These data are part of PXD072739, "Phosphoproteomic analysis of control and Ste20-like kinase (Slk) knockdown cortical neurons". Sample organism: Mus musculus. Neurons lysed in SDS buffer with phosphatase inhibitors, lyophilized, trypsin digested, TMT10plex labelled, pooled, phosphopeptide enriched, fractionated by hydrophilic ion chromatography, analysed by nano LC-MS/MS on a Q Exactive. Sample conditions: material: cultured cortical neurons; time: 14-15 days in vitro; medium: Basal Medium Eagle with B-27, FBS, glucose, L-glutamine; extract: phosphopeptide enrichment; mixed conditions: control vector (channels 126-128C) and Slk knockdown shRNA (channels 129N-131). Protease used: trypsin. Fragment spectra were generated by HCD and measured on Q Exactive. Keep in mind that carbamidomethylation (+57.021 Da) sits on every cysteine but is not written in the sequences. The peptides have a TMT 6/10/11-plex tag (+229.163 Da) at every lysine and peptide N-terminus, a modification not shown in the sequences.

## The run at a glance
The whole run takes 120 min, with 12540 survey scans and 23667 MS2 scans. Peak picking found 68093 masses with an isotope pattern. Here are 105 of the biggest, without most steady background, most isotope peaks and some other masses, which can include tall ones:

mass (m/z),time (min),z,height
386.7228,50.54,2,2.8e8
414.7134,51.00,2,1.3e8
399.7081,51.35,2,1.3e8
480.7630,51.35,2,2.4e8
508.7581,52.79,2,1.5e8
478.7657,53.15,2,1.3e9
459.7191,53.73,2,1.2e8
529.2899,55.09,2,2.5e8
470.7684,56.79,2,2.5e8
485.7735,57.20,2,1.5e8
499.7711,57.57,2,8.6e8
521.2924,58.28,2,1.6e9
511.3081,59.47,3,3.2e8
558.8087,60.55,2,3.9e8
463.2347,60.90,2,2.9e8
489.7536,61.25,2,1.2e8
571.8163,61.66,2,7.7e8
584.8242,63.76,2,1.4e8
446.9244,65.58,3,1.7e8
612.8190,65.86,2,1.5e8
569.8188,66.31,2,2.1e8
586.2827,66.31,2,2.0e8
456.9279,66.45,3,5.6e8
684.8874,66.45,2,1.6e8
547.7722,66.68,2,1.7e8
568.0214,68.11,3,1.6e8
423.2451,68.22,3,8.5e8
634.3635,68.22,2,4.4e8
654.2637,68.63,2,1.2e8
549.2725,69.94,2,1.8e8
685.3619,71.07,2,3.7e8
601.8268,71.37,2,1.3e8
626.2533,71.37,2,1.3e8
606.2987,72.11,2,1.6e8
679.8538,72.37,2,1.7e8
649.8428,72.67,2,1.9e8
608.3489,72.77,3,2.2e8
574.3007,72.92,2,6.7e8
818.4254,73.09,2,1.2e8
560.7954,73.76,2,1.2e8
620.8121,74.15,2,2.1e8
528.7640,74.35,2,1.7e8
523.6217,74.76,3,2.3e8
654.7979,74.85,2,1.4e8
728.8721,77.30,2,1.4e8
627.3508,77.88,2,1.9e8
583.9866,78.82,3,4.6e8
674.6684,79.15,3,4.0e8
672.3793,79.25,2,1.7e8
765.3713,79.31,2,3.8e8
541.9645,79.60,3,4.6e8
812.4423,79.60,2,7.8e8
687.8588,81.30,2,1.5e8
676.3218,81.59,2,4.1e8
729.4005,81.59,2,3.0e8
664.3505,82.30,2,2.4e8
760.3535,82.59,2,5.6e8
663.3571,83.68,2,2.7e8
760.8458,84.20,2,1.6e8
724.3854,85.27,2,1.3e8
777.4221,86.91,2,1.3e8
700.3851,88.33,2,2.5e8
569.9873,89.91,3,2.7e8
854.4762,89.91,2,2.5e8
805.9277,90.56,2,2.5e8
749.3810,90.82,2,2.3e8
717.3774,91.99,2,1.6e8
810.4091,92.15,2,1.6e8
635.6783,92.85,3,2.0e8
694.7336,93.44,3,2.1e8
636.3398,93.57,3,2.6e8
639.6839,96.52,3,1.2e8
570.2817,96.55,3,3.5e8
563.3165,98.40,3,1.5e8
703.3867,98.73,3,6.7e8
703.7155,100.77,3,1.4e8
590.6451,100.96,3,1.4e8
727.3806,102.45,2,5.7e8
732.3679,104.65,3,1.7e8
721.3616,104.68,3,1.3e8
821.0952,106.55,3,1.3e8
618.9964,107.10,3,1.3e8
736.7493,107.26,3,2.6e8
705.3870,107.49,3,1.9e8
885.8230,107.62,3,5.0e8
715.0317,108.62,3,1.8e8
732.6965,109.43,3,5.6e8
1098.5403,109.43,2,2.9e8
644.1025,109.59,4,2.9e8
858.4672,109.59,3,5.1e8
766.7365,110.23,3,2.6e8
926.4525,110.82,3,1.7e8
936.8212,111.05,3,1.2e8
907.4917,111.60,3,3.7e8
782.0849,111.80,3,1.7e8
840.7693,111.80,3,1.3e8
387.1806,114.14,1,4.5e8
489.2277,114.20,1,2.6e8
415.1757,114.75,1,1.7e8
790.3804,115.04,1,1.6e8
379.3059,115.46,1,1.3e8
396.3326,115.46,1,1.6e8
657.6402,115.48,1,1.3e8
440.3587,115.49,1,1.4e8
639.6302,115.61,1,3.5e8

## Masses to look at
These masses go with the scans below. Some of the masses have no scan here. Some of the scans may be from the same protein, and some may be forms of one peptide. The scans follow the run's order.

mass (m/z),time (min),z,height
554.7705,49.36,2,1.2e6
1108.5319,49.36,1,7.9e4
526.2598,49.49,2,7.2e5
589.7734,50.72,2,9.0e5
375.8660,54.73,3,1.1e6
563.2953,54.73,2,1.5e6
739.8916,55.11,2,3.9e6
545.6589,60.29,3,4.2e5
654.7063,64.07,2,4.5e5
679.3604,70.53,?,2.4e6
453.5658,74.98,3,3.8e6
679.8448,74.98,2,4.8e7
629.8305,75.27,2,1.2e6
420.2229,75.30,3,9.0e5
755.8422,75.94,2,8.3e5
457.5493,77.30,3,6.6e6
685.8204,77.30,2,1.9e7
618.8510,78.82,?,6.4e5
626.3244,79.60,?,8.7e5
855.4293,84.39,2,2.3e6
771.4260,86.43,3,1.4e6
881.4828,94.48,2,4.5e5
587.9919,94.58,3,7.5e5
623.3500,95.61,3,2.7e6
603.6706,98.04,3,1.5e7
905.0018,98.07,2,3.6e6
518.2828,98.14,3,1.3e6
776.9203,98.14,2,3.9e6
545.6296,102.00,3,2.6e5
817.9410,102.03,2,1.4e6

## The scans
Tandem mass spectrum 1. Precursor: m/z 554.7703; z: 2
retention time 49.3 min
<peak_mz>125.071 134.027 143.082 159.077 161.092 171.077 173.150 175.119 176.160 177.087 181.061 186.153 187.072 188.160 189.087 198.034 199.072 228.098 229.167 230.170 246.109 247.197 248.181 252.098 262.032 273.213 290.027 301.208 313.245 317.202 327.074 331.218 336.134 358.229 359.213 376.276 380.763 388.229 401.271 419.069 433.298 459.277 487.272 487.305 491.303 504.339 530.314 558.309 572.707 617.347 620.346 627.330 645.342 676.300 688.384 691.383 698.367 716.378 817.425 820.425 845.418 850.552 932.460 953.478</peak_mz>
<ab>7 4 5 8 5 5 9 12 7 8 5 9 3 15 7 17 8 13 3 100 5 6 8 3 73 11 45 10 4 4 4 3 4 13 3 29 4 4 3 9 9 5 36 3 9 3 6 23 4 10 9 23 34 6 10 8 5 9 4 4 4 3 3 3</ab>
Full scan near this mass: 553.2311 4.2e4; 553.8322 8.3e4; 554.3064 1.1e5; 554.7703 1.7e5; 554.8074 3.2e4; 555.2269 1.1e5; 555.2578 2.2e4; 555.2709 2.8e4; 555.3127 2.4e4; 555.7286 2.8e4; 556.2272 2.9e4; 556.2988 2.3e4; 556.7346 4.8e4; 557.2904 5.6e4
Proposed peptide: AGEASAESTG
Probability: 99%
Protein: Brain acid soluble protein 1 (Basp1, Q91XV3)
Fragment matches: y2-H2O at 159.077, y2 at 177.087, tag ion at 230.170, y3-H2O at 246.109, a1 at 273.213, b1 at 301.208, b2 at 358.229, a3 at 459.277, b3 at 487.272, a4 at 530.314, b4 at 558.309, a5 at 617.347, b5-H2O at 627.330, b5 at 645.342, a6 at 688.384, b6-H2O at 698.367, b6 at 716.378, a7 at 817.425, b7 at 845.418, b8 at 932.460

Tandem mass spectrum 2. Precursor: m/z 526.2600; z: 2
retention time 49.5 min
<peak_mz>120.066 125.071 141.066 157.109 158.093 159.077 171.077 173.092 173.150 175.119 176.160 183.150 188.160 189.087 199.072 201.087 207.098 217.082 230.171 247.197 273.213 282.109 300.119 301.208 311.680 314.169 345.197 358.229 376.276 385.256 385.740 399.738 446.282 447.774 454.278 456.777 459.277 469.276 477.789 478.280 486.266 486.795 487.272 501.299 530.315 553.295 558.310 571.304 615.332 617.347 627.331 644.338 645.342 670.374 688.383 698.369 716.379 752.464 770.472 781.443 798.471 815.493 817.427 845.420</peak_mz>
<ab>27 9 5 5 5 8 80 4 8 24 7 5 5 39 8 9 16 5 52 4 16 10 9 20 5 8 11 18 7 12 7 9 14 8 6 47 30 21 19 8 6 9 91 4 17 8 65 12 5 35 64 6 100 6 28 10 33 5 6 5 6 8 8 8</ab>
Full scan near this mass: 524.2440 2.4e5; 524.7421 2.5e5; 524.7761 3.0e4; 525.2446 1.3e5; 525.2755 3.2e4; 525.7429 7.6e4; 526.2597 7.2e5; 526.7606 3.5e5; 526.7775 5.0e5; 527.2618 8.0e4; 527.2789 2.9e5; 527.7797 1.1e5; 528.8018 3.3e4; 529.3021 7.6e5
Compared with scan 1, the neutral mass is about 57.02 Da lighter. Recurring here: that scan's b1, b2, b3, b4, b5, b6 and b7. Moved by the same mass: scan 1's y2 to 120.066 (y1 here).
Proposed peptide: AGEASAEST
Probability: 99%
Protein: Brain acid soluble protein 1 (Basp1, Q91XV3)
Fragment matches: y1 at 120.066, int AS-H2O at 141.066, int AS at 159.077, int EA-CO at 173.092, y2-H2O at 189.087, int ES-H2O at 199.072, int EA at 201.087, y2 at 207.098, int ES at 217.082, tag ion at 230.171, a1 at 273.213, b1 at 301.208, b2 at 358.229, a3 at 459.277, b3 at 487.272, a4 at 530.315, b4 at 558.310, a5 at 617.347, b5-H2O at 627.331, b5 at 645.342, a6 at 688.383, b6-H2O at 698.369, b6 at 716.379, a7 at 817.427, b7 at 845.420

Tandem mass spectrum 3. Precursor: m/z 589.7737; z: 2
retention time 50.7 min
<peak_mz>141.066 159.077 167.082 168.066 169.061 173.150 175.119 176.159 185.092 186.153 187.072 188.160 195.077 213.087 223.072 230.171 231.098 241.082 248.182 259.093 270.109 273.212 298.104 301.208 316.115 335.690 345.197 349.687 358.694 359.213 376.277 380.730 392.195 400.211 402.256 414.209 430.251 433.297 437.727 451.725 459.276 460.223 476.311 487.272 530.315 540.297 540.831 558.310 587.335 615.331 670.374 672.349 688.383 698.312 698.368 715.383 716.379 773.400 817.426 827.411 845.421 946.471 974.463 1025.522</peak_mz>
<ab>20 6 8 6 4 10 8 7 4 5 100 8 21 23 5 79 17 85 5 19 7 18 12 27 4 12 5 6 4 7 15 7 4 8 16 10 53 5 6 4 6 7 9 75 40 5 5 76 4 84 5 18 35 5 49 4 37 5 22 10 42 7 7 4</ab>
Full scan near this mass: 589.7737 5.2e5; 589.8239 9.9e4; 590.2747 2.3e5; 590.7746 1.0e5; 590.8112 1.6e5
Proposed peptide: AEGAGTEEEG
Probability: 99%
Protein: Brain acid soluble protein 1 (Basp1, Q91XV3)
Fragment matches: int GT-H2O at 141.066, int GT at 159.077, y2-H2O at 187.072, int TE-H2O at 213.087, tag ion at 230.171, int TE at 231.098, int EE-H2O at 241.082, int EE at 259.093, a1 at 273.212, b1 at 301.208, y3-H2O at 316.115, a2 at 402.256, b2 at 430.251, a3 at 459.276, b3 at 487.272, a4 at 530.315, b4-H2O at 540.297, b4 at 558.310, a5 at 587.335, b5 at 615.331, a6 at 688.383, b6-H2O at 698.368, b6 at 716.379, a7 at 817.426, b7-H2O at 827.411, b7 at 845.421, a8 at 946.471, b8 at 974.463

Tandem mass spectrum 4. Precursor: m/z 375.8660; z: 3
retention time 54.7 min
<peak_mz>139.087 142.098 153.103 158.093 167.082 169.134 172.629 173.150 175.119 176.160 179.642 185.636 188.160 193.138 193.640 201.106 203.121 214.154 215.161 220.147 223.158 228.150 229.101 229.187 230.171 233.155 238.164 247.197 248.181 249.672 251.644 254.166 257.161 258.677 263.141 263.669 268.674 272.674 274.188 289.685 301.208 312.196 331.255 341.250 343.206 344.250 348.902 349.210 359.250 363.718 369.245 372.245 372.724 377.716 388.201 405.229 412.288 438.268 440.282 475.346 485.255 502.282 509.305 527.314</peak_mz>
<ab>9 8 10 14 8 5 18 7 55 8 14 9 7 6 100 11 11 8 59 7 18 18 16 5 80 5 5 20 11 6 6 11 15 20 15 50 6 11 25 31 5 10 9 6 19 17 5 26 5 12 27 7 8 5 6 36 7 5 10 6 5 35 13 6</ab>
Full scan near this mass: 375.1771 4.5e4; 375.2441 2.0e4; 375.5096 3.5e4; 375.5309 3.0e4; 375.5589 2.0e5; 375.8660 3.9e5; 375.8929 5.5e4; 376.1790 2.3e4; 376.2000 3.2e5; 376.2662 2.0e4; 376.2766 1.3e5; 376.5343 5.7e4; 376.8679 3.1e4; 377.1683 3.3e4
Proposed peptide: RAS[+79.9663]PMVR
Probability: 99%
Protein: [F-actin]-monooxygenase MICAL3 (Mical3, Q8CJ19)
Fragment matches: y1-NH3 at 158.093, y1 at 175.119, b1 2+ at 193.640, tag ion at 230.171, y4 2+ at 251.644, y2-NH3 at 257.161, b3-H3PO4 2+ at 263.669, y2 at 274.188, b4-H3PO4 2+ at 312.196, p-H3PO4 3+ at 343.206, b5-H3PO4 2+ at 377.716, y3-NH3 at 388.201, y3 at 405.229, b2-NH3 at 440.282, y4-NH3 at 485.255, y4 at 502.282

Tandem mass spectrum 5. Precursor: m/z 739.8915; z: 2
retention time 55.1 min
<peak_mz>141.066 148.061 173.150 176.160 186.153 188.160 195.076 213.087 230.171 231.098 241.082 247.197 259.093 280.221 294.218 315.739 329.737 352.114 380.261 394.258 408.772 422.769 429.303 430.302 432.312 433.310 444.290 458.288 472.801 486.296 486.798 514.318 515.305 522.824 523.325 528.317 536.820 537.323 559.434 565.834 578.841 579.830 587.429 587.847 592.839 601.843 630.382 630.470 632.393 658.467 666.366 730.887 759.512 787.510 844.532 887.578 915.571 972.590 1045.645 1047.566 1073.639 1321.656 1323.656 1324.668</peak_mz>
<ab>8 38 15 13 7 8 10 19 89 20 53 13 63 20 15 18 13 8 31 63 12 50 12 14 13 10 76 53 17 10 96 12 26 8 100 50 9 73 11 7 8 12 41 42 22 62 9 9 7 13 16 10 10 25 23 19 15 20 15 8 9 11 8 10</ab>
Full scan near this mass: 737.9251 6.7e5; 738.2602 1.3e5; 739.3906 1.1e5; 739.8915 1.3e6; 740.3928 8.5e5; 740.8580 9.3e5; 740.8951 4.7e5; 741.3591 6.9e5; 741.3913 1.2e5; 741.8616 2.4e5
Proposed peptide: KAEGAGTEEE
Probability: 99%
Protein: Brain acid soluble protein 1 (Basp1, Q91XV3)
Fragment matches: y1 at 148.061, int TE-H2O at 213.087, tag ion at 230.171, int TE at 231.098, y2-H2O at 259.093, b5 2+ at 458.288, b6 2+ at 486.798, b7-H2O 2+ at 528.317, b7 2+ at 537.323, a1 at 559.434, b1 at 587.429, b8-H2O 2+ at 592.839, b8 2+ at 601.843, a2 at 630.470, b2 at 658.467, b9 2+ at 666.366, p-H2O 2+ at 730.887, a3 at 759.512, b3 at 787.510, b4 at 844.532, a5 at 887.578, b5 at 915.571, b6 at 972.590, a7 at 1045.645, b7 at 1073.639

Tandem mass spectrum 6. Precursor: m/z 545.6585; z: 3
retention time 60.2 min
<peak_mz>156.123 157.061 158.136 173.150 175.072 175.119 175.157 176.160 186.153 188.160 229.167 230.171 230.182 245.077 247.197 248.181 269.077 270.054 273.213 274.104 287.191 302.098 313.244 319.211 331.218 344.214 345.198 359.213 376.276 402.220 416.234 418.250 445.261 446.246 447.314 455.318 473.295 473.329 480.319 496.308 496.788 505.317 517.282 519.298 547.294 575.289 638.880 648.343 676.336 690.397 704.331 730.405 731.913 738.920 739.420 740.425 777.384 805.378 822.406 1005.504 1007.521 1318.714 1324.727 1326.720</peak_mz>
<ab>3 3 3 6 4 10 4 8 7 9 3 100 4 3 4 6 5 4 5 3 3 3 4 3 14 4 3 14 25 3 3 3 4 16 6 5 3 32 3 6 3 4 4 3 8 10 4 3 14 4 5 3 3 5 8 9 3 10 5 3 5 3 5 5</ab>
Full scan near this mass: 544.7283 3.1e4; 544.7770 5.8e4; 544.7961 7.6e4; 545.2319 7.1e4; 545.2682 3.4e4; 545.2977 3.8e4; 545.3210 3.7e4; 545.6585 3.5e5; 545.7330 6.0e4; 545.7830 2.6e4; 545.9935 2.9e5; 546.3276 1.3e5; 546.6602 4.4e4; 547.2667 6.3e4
Proposed peptide: ESTEEKPK
Probability: 95%
Protein: Brain acid soluble protein 1 (Basp1, Q91XV3)
Fragment matches: tag ion at 230.171, a1 at 331.218, b1 at 359.213, y1 at 376.276, a2 at 418.250, b2 at 446.246, y2-H2O at 455.318, y2 at 473.329, y4 2+ at 480.319, a3 at 519.298, b3 at 547.294, y7 2+ at 638.880, a4 at 648.343, b4 at 676.336, a5 at 777.384, b5 at 805.378

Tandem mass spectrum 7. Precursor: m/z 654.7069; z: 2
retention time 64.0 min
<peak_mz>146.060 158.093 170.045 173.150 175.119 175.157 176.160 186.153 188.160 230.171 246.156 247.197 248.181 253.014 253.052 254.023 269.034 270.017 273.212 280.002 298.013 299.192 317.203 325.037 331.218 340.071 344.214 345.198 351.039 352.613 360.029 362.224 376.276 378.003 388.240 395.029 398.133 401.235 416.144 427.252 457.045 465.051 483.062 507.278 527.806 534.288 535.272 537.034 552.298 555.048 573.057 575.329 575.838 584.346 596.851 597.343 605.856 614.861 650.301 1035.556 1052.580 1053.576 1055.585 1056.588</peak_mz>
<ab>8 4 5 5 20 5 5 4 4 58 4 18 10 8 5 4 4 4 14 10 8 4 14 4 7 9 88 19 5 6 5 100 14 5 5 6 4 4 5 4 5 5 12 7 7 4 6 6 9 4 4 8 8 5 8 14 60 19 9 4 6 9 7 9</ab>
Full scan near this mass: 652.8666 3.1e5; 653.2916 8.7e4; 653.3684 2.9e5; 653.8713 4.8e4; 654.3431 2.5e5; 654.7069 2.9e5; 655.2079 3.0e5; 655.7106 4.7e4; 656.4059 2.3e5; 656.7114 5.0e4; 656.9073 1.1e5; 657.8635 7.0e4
Proposed peptide: unknown

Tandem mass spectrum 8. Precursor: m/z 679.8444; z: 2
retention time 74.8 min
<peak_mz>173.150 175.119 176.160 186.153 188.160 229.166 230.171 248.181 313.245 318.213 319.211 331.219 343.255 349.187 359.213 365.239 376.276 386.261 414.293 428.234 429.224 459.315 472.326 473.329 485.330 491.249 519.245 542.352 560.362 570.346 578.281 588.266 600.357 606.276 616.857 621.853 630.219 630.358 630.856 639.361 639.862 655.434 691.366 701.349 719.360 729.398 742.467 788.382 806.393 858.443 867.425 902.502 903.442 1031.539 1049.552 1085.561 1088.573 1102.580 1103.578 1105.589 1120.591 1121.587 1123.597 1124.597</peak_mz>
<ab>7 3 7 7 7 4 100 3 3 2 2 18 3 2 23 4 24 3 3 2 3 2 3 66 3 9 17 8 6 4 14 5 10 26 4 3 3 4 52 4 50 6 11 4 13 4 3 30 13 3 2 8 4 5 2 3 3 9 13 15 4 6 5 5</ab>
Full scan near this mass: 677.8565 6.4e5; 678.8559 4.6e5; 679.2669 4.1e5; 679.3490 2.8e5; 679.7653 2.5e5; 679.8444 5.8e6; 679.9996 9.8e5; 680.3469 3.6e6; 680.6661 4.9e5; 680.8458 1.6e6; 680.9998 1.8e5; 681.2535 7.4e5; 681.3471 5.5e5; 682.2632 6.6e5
Proposed peptide: ECSLS[+79.9663]PK
Probability: 99%
Protein: Dematin (Dmtn, Q9WV69)
Fragment matches: tag ion at 230.171, a1 at 331.219, b1 at 359.213, y1 at 376.276, y2 at 473.329, a2 at 491.249, b2 at 519.245, y3-H3PO4 at 542.352, a3 at 578.281, b3-H2O at 588.266, b3 at 606.276, p-H3PO4 2+ at 630.856, y4-H3PO4 at 655.434, a4 at 691.366, b4-H2O at 701.349, b4 at 719.360, y5-H3PO4 at 742.467, b5-H3PO4 at 788.382, y6-H3PO4 at 902.502

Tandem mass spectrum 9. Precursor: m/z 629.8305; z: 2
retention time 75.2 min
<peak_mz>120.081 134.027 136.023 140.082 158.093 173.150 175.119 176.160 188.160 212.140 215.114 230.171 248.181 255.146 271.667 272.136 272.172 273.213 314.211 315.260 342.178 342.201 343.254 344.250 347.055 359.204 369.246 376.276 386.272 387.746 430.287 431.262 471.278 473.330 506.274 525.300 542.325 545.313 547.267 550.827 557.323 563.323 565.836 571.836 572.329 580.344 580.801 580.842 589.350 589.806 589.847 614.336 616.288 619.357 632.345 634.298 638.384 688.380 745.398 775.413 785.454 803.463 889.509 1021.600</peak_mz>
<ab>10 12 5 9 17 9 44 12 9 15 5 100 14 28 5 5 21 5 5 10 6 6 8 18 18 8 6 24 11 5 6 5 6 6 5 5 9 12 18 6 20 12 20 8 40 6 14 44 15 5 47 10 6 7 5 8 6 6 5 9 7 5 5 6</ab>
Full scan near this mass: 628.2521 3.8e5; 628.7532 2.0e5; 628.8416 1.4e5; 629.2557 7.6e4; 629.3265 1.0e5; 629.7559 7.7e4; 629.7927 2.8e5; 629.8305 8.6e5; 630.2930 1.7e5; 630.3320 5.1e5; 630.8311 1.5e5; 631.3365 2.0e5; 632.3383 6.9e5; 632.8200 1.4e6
Proposed peptide: RSS[+79.9663]LFSPR
Probability: 90%
Could also be: RS[+79.9663]SLFSPR (confidence 5%)
Same sequence; the site is what is uncertain.
Protein: [F-actin]-monooxygenase MICAL3 (Mical3, Q8CJ19)
Fragment matches, taking the likeliest candidate: imm. F at 120.081, y1-NH3 at 158.093, y1 at 175.119, tag ion at 230.171, y2-NH3 at 255.146, y2 at 272.172, y3-NH3 at 342.178, y3 at 359.204, b1 at 386.272, y4 at 506.274, b3-H3PO4 at 542.325, p-H3PO4 2+ at 580.842, y5 at 619.357, y6-H3PO4 at 688.380, y7-H3PO4 at 775.413, b6-H3PO4 at 889.509

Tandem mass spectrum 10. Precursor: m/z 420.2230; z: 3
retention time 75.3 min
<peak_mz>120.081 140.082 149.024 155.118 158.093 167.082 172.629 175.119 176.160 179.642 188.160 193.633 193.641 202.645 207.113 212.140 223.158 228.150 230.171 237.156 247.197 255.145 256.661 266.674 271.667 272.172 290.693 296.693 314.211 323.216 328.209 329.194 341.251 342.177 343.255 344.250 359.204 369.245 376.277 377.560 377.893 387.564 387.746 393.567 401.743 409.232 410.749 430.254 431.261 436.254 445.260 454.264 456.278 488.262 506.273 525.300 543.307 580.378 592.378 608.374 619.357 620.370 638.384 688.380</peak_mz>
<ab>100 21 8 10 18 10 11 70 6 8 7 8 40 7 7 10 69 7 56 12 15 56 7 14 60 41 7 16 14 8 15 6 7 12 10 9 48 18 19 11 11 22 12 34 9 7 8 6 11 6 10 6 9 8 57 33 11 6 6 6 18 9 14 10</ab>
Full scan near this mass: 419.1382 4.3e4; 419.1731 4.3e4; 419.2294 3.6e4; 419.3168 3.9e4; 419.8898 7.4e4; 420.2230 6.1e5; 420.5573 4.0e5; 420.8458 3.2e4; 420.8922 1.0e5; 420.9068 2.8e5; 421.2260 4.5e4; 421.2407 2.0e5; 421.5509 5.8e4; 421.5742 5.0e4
The same neutral mass as scan 9, at another charge and at about the same time. Recurring here: scan 9's y1, y2, y3, y4 and y5.
Proposed peptide: RSS[+79.9663]LFSPR
Probability: 95%
Protein: [F-actin]-monooxygenase MICAL3 (Mical3, Q8CJ19)
Fragment matches: imm. F at 120.081, y1-NH3 at 158.093, y1 at 175.119, b1 2+ at 193.641, b2-H2O 2+ at 228.150, tag ion at 230.171, b2 2+ at 237.156, y2-NH3 at 255.145, b3-H3PO4 2+ at 271.667, y2 at 272.172, b4-H3PO4 2+ at 328.209, y3-NH3 at 342.177, y3 at 359.204, p-H3PO4 3+ at 387.564, b5-H3PO4 2+ at 401.743, b6-H3PO4 2+ at 445.260, b2-NH3 at 456.278, y4-H2O at 488.262, y4 at 506.273, y5 at 619.357, y6-H3PO4 at 688.380

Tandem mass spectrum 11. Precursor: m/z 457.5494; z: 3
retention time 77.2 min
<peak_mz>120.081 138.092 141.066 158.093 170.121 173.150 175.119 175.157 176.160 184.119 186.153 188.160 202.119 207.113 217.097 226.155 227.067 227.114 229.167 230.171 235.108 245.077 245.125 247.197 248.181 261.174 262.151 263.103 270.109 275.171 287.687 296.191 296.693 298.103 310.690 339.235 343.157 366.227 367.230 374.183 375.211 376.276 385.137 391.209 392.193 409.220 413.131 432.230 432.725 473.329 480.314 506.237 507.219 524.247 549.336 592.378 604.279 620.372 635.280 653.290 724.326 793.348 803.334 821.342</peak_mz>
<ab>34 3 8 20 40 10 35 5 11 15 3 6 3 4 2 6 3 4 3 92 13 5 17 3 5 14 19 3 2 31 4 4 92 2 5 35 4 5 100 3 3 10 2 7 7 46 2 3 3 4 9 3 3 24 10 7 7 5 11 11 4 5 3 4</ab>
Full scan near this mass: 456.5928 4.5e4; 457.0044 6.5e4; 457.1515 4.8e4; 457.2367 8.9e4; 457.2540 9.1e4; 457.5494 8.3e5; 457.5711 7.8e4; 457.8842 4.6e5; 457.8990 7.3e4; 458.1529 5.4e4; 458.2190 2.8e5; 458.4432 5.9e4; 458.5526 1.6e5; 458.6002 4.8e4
Proposed peptide: HLS[+79.9663]AEDFSR
Probability: 99%
Protein: Dematin (Dmtn, Q9WV69)
Fragment matches: imm. F at 120.081, y1-NH3 at 158.093, y1 at 175.119, b1 2+ at 184.119, int FS-CO at 207.113, int FS-H2O at 217.097, int ED-H2O at 227.067, tag ion at 230.171, int FS at 235.108, int ED at 245.077, y2-NH3 at 245.125, y2 at 262.151, int DF at 263.103, b3-H3PO4 2+ at 275.171, b4-H3PO4 2+ at 310.690, a1 at 339.235, b1 at 367.230, b5-H3PO4 2+ at 375.211, y3-H2O at 391.209, y3-NH3 at 392.193, y3 at 409.220, b6-H3PO4 2+ at 432.725, b2 at 480.314, y4-H2O at 506.237, y4-NH3 at 507.219, y4 at 524.247, b3-H3PO4 at 549.336, b4-H3PO4 at 620.372, y5-H2O at 635.280, y5 at 653.290, y6 at 724.326, y7-H3PO4 at 793.348

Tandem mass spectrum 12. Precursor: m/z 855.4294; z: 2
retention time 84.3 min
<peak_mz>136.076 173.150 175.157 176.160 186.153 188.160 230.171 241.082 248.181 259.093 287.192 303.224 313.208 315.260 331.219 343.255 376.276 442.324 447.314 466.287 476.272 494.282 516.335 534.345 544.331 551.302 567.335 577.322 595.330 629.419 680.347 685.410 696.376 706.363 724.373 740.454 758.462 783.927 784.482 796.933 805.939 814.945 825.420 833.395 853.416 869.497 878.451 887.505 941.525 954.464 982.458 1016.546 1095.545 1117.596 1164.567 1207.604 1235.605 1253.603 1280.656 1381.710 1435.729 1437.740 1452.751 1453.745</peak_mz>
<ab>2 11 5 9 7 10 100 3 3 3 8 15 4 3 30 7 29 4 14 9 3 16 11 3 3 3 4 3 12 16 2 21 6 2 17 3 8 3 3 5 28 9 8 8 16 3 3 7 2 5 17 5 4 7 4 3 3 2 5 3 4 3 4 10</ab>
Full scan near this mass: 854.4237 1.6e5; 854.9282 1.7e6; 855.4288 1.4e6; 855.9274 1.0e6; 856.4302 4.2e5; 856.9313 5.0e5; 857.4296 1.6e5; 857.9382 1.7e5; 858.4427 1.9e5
Proposed peptide: TYTEEELS[+79.9663]AK as its M+1 isotope
Probability: 99%
Protein: [F-actin]-monooxygenase MICAL3 (Mical3, Q8CJ19)
Fragment matches: imm. Y at 136.076, tag ion at 230.171, int EE-H2O at 241.082, int EE at 259.093, a1 at 303.224, b1 at 331.219, y1 at 376.276, y2 at 447.314, a2 at 466.287, b2-H2O at 476.272, b2 at 494.282, y3-H3PO4 at 516.335, a3 at 567.335, b3-H2O at 577.322, b3 at 595.330, y4-H3PO4 at 629.419, a4 at 696.376, b4-H2O at 706.363, b4 at 724.373, y5-H3PO4 at 758.462, p-H3PO4 2+ at 805.939, a5 at 825.420, b5 at 853.416, y6-H3PO4 at 887.505, a6 at 954.464, b6 at 982.458, y7-H3PO4 at 1016.546, b7 at 1095.545, y8-H3PO4 at 1117.596, b8-H3PO4 at 1164.567, b9-H3PO4 at 1235.605, y9-H3PO4 at 1280.656

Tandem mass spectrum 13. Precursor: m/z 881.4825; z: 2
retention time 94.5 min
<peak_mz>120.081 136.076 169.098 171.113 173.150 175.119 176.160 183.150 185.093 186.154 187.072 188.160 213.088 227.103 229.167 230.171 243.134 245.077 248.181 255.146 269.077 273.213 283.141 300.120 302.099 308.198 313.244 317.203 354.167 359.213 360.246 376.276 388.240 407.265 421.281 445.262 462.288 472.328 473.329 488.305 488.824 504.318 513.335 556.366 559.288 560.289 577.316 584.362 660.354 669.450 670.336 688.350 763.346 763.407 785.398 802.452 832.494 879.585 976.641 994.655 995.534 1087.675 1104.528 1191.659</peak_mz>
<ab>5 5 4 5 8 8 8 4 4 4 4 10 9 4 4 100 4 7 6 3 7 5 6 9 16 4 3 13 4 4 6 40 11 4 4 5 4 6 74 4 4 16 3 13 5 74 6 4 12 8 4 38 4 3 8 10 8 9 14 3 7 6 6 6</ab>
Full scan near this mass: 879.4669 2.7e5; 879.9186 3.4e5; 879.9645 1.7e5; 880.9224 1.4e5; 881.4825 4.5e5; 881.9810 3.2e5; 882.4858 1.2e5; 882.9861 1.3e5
Proposed peptide: SAGDQPPLLT[+79.9663]PK
Probability: 99%
Protein: [F-actin]-monooxygenase MICAL3 (Mical3, Q8CJ19)
Fragment matches: tag ion at 230.171, int PPL at 308.198, b1 at 317.203, a2 at 360.246, y1 at 376.276, b2 at 388.240, int PPLL at 421.281, b3 at 445.262, y2 at 473.329, y7-H3PO4 2+ at 488.824, y3-H3PO4 at 556.366, b4 at 560.289, a5 at 660.354, y4-H3PO4 at 669.450, b5-H2O at 670.336, b5 at 688.350, b6 at 785.398, p-H3PO4 2+ at 832.494, y6-H3PO4 at 879.585, y7-H3PO4 at 976.641, b8 at 995.534, b10-H3PO4 at 1191.659

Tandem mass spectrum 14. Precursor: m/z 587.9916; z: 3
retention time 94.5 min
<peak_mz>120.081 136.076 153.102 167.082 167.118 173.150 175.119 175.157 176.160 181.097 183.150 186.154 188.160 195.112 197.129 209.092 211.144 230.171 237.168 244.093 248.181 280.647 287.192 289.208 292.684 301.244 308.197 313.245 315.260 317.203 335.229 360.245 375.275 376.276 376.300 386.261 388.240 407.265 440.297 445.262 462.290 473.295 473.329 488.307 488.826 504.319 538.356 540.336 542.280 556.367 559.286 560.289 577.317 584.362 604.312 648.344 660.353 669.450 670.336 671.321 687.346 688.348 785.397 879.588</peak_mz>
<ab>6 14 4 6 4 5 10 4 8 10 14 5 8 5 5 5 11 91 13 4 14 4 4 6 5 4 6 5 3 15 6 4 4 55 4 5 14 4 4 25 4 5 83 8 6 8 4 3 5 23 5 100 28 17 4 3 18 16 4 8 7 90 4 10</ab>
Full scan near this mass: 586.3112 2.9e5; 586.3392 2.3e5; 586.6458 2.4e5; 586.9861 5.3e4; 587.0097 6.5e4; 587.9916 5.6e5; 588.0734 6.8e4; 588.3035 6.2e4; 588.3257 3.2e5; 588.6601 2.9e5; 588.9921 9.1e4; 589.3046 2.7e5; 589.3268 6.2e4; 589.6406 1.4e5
The same neutral mass as scan 13, in a different charge state and at about the same time. Shared peaks include scan 13's b1, b2, b3, b4, b5, b6, y1 and y2.
Proposed peptide: SAGDQPPLLT[+79.9663]PK
Probability: 99%
Protein: [F-actin]-monooxygenase MICAL3 (Mical3, Q8CJ19)
Fragment matches: int PP-CO at 167.118, int PL-CO at 183.150, int PP at 195.112, int PL at 211.144, tag ion at 230.171, y2 2+ at 237.168, int DQ at 244.093, a1 at 289.208, int PPL at 308.197, b1 at 317.203, y4-H3PO4 2+ at 335.229, a2 at 360.245, y1 at 376.276, b2 at 388.240, y6-H3PO4 2+ at 440.297, b3 at 445.262, y2 at 473.329, y7-H3PO4 2+ at 488.826, b4-H2O at 542.280, y3-H3PO4 at 556.367, b4 at 560.289, a5 at 660.353, y4-H3PO4 at 669.450, b5-H2O at 670.336, b5-NH3 at 671.321, b5 at 688.348, b6 at 785.397, y6-H3PO4 at 879.588

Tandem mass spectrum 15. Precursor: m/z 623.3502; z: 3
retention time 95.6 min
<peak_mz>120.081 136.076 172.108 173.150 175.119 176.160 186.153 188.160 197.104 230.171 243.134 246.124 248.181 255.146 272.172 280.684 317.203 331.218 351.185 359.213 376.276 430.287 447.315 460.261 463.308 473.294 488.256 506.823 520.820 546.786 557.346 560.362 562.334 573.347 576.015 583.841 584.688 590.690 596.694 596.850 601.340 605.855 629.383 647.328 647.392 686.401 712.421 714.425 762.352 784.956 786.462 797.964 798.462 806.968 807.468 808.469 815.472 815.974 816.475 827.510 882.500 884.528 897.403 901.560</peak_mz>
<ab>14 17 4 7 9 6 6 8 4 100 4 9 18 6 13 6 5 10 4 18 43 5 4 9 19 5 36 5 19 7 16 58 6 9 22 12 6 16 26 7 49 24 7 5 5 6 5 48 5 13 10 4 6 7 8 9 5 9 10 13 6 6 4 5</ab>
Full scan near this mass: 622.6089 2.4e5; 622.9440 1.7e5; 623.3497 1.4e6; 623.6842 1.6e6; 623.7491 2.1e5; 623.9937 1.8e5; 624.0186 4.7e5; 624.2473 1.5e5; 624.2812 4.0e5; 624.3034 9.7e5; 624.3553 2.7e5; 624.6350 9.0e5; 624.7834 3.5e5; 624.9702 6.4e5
Proposed peptide: EELLLGRT[+79.9663]SPSK
Probability: 50%
Could also be: EELLLGRTS[+79.9663]PSK (confidence 45%)
Same sequence; the site is what is uncertain.
Protein: Protein BTG1 (Btg1, P62325)
Fragment matches, taking the likeliest candidate: tag ion at 230.171, int EL at 243.134, y3-NH3 2+ at 272.172, y3 2+ at 280.684, a1 at 331.218, b1 at 359.213, y1 at 376.276, a2 at 460.261, y2 at 463.308, b2 at 488.256, b7 2+ at 520.820, y3 at 560.362, b8-H3PO4 2+ at 562.334, a3 at 573.347, p-H3PO4 3+ at 590.690, b3 at 601.340, b9-H3PO4 2+ at 605.855, y4-H2O at 629.383, y4 at 647.392, b4 at 714.425, b5 at 827.510, b6 at 884.528

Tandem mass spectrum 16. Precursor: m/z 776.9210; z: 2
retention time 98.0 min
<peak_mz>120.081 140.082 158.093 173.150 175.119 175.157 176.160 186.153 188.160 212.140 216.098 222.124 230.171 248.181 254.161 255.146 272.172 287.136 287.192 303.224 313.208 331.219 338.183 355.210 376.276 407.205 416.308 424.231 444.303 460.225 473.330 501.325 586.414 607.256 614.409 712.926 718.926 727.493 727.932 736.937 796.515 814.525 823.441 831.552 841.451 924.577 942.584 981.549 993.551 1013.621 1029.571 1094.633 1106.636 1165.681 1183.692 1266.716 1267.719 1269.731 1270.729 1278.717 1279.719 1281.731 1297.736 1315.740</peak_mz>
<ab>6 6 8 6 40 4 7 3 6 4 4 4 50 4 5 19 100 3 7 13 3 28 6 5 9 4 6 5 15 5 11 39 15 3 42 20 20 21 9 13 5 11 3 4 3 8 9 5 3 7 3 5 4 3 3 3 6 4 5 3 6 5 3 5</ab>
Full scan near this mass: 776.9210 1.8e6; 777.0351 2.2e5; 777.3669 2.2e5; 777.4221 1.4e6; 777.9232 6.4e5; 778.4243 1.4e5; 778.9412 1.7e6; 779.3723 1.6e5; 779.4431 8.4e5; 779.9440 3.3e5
Proposed peptide: TLGIISQAST[+79.9663]PR
Probability: 95%
Protein: Dematin (Dmtn, Q9WV69)
Fragment matches: y1-NH3 at 158.093, y1 at 175.119, int SQ at 216.098, tag ion at 230.171, y2-H2O at 254.161, y2-NH3 at 255.146, y2 at 272.172, int SQA at 287.136, a1 at 303.224, b1 at 331.219, y3-H3PO4 at 355.210, a2 at 416.308, b2 at 444.303, a3 at 473.330, b3 at 501.325, a4 at 586.414, b4 at 614.409, b5 at 727.493, p-H3PO4 2+ at 727.932, b6-H2O at 796.515, b6 at 814.525, y8-H3PO4 at 841.451, b7-H2O at 924.577, b7 at 942.584, b8 at 1013.621, b10-H3PO4 at 1183.692

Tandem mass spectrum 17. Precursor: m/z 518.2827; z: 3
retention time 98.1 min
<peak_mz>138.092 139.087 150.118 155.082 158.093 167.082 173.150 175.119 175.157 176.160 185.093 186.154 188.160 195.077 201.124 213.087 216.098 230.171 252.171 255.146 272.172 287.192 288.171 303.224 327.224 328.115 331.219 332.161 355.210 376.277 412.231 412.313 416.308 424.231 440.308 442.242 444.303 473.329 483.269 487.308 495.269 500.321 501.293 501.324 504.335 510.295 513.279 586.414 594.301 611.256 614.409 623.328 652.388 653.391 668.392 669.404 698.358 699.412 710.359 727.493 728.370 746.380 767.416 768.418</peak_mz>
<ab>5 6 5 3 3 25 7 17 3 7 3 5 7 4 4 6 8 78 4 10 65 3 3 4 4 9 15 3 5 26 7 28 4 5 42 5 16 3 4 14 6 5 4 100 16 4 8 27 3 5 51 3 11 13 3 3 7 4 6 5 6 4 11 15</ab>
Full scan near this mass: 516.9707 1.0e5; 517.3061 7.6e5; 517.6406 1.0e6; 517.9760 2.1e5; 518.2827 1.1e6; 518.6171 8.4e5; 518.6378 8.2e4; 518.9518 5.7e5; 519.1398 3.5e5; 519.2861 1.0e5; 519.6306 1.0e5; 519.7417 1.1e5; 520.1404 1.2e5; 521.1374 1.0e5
Same neutral mass as scan 16, at another charge and at about the same time. Shared peaks include that scan's b1, b2, b3, b4, b5, y1 and y2.
Proposed peptide: TLGIISQAST[+79.9663]PR
Probability: 95%
Protein: Dematin (Dmtn, Q9WV69)
Fragment matches: y1-NH3 at 158.093, y1 at 175.119, int IS at 201.124, int SQ at 216.098, tag ion at 230.171, y2-NH3 at 255.146, y2 at 272.172, a1 at 303.224, b1 at 331.219, y3-H3PO4 at 355.210, a2 at 416.308, y4-H3PO4 at 442.242, b2 at 444.303, a3 at 473.329, b3 at 501.324, y5-H3PO4 at 513.279, a4 at 586.414, y5 at 611.256, b4 at 614.409, b5 at 727.493, y7-H3PO4 at 728.370

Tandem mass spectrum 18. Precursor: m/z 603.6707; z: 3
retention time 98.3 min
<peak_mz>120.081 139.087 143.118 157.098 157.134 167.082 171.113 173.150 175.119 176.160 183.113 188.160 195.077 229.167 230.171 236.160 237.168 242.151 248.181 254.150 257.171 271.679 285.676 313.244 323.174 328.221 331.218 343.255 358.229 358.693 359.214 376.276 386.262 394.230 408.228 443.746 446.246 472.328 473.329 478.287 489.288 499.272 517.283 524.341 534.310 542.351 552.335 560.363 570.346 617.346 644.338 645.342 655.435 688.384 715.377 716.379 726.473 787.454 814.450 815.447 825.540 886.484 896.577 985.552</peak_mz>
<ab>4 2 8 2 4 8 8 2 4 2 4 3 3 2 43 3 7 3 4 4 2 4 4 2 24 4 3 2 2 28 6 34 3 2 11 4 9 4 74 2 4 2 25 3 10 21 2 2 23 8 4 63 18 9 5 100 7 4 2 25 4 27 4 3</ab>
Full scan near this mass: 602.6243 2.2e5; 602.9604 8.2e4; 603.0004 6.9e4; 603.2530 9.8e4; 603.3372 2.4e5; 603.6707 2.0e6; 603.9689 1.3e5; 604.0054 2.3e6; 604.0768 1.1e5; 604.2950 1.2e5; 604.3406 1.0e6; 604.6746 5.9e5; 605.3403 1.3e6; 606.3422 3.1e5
Proposed peptide: ESAQAVAVALS[+79.9663]PK
Probability: 99%
Protein: Protein SON (Son, Q9QX47)
Fragment matches: int AV-CO at 143.118, int AV at 171.113, tag ion at 230.171, y2 2+ at 237.168, int AVA at 242.151, y3-H3PO4 2+ at 271.679, y4-H3PO4 2+ at 328.221, a1 at 331.218, b1 at 359.214, y1 at 376.276, b2 at 446.246, y2 at 473.329, a3 at 489.288, b3-H2O at 499.272, b3 at 517.283, y3-H3PO4 at 542.351, a4 at 617.346, b4 at 645.342, y4-H3PO4 at 655.435, a5 at 688.384, b5 at 716.379, y5-H3PO4 at 726.473, a6 at 787.454, b6 at 815.447, y6-H3PO4 at 825.540, b7 at 886.484, y7-H3PO4 at 896.577, b8 at 985.552

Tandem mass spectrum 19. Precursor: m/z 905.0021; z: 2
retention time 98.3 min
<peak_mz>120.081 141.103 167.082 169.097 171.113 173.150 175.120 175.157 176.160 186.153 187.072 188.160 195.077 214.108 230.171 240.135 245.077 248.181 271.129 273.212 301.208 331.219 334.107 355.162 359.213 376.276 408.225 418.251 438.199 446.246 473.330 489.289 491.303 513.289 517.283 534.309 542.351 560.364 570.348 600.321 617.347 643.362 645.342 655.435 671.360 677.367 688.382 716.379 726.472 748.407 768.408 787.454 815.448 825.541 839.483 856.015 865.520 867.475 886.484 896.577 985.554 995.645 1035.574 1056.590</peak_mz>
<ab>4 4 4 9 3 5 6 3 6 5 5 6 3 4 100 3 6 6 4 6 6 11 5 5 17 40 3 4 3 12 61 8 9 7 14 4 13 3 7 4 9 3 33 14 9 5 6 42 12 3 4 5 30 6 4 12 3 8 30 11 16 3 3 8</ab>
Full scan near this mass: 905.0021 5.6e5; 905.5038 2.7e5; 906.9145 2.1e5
Same neutral mass as scan 18, at another charge and at about the same time. Recurring here: scan 18's b3, b4, b5, b6, b7, b8, y1 and y2.
Proposed peptide: ESAQAVAVALS[+79.9663]PK
Probability: 99%
Protein: Protein SON (Son, Q9QX47)
Fragment matches: int AV at 171.113, tag ion at 230.171, a1 at 331.219, b1 at 359.213, y1 at 376.276, a2 at 418.251, b2 at 446.246, y2 at 473.330, a3 at 489.289, b3 at 517.283, y3-H3PO4 at 542.351, a4 at 617.347, b4 at 645.342, y4-H3PO4 at 655.435, a5 at 688.382, b5 at 716.379, y5-H3PO4 at 726.472, a6 at 787.454, b6 at 815.448, y6-H3PO4 at 825.541, p-H3PO4 2+ at 856.015, b7 at 886.484, y7-H3PO4 at 896.577, b8 at 985.554, y8-H3PO4 at 995.645, b9 at 1056.590

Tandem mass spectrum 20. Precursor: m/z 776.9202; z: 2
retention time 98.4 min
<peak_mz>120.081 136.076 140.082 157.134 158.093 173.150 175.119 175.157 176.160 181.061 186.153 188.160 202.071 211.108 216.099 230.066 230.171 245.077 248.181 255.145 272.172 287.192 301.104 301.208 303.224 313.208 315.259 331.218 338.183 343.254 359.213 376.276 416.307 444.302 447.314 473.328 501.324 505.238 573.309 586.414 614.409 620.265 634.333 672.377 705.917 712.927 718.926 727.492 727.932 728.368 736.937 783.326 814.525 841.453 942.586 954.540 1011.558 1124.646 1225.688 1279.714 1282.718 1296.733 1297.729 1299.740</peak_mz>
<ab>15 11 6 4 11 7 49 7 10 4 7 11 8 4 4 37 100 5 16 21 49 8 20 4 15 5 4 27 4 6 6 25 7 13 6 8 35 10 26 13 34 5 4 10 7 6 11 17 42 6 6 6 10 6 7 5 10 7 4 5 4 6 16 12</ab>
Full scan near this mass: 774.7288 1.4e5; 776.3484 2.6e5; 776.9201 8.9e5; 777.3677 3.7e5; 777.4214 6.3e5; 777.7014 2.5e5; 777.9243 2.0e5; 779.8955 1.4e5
Same neutral mass as scan 17, at another charge and at about the same time. The peaks in common include that scan's b1, b2, b3, b4, b5, y1 and y2.
Proposed peptide: TLGIISQAST[+79.9663]PR
Probability: 80%
Could also be: TLGIISQAS[+79.9663]TPR (confidence 15%)
Same sequence; the site is what is uncertain.
Protein: Dematin (Dmtn, Q9WV69)
Fragment matches, taking the likeliest candidate: y1-NH3 at 158.093, y1 at 175.119, int SQ at 216.099, tag ion at 230.171, y2-NH3 at 255.145, y2 at 272.172, a1 at 303.224, b1 at 331.218, a2 at 416.307, b2 at 444.302, a3 at 473.328, b3 at 501.324, a4 at 586.414, b4 at 614.409, b5 at 727.492, p-H3PO4 2+ at 727.932, y7-H3PO4 at 728.368, b6 at 814.525, y8-H3PO4 at 841.453, b7 at 942.586, y9-H3PO4 at 954.540, y10-H3PO4 at 1011.558, y11-H3PO4 at 1124.646

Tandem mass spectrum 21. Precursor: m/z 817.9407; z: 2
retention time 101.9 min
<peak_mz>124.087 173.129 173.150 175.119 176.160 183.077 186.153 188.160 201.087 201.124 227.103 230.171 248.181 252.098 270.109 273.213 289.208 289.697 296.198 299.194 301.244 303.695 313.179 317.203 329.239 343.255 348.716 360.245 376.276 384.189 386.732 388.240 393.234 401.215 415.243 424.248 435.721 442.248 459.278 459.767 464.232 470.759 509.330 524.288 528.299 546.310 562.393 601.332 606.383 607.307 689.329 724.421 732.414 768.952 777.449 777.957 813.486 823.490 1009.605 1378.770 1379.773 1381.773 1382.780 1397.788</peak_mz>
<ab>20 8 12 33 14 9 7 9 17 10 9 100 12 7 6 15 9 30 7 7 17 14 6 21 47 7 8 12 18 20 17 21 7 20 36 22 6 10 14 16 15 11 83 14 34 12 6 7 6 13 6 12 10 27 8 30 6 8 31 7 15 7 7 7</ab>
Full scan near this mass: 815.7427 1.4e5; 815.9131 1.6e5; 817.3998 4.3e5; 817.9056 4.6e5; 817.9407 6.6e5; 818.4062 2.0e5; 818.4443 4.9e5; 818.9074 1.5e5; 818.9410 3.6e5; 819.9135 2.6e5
Proposed peptide: SAAS[+79.9663]PVVISIPER
Probability: 99%
Protein: Protein SON (Son, Q9QX47)
Fragment matches: y1 at 175.119, tag ion at 230.171, a1 at 289.208, int PVV at 296.198, b1 at 317.203, a2 at 360.245, y3-NH3 at 384.189, b2 at 388.240, y3 at 401.215, b3 at 459.278, b4-H3PO4 at 528.299, y5 at 601.332, b6-H3PO4 at 724.421, p-H3PO4 2+ at 768.952, y7 at 813.486, b7-H3PO4 at 823.490, y9 at 1009.605

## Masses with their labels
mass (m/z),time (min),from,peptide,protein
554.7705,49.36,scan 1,AGEASAESTG,Basp1
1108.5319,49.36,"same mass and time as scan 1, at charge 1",AGEASAESTG,Basp1
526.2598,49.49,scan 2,AGEASAEST,Basp1
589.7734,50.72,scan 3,AEGAGTEEEG,Basp1
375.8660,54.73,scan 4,RAS[+79.9663]PMVR,Mical3
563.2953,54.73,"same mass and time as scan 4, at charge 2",RAS[+79.9663]PMVR,Mical3
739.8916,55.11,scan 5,KAEGAGTEEE,Basp1
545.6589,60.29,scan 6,ESTEEKPK,Basp1
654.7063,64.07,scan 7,unlabelled,-
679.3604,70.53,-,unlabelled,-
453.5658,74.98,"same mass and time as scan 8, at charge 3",ECSLS[+79.9663]PK,Dmtn
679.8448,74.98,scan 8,ECSLS[+79.9663]PK,Dmtn
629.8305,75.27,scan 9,RSS[+79.9663]LFSPR (site uncertain),Mical3
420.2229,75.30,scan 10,RSS[+79.9663]LFSPR,Mical3
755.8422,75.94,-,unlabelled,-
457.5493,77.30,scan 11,HLS[+79.9663]AEDFSR,Dmtn
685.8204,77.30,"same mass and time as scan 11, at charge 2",HLS[+79.9663]AEDFSR,Dmtn
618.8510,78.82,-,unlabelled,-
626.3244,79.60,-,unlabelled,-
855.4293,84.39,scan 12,TYTEEELS[+79.9663]AK as its M+1 isotope,Mical3
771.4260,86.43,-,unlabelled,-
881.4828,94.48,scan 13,SAGDQPPLLT[+79.9663]PK,Mical3
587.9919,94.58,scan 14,SAGDQPPLLT[+79.9663]PK,Mical3
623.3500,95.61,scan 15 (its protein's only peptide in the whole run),EELLLGRT[+79.9663]SPSK (site uncertain),Btg1 (rests on one peptide)
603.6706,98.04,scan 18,ESAQAVAVALS[+79.9663]PK,Son
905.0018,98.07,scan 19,ESAQAVAVALS[+79.9663]PK,Son
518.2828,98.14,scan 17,TLGIISQAST[+79.9663]PR,Dmtn
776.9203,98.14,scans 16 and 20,TLGIISQAST[+79.9663]PR,Dmtn
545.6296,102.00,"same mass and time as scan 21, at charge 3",SAAS[+79.9663]PVVISIPER,Son
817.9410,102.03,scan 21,SAAS[+79.9663]PVVISIPER,Son

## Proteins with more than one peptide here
- Scans 1, 2, 3, 5 and 6: 5 peptides of Brain acid soluble protein 1 (Basp1, Q91XV3). These scans cover residues 25-35, 53-60 and 124-133 of its 226 residues.
- Scans 4, 9, 10, 12, 13 and 14: 4 peptides of [F-actin]-monooxygenase MICAL3 (Mical3, Q8CJ19). These scans cover residues 1392-1403, 1690-1697, 1767-1773 and 1809-1818 of its 1993 residues.
- Scans 8, 11, 16, 17 and 20: 3 peptides of Dematin (Dmtn, Q9WV69). These scans cover residues 83-89, 105-116 and 370-378 of its 405 residues.
- Scans 18, 19 and 21: 2 peptides of Protein SON (Son, Q9QX47). These scans cover residues 1713-1725 and 1791-1803 of its 2444 residues.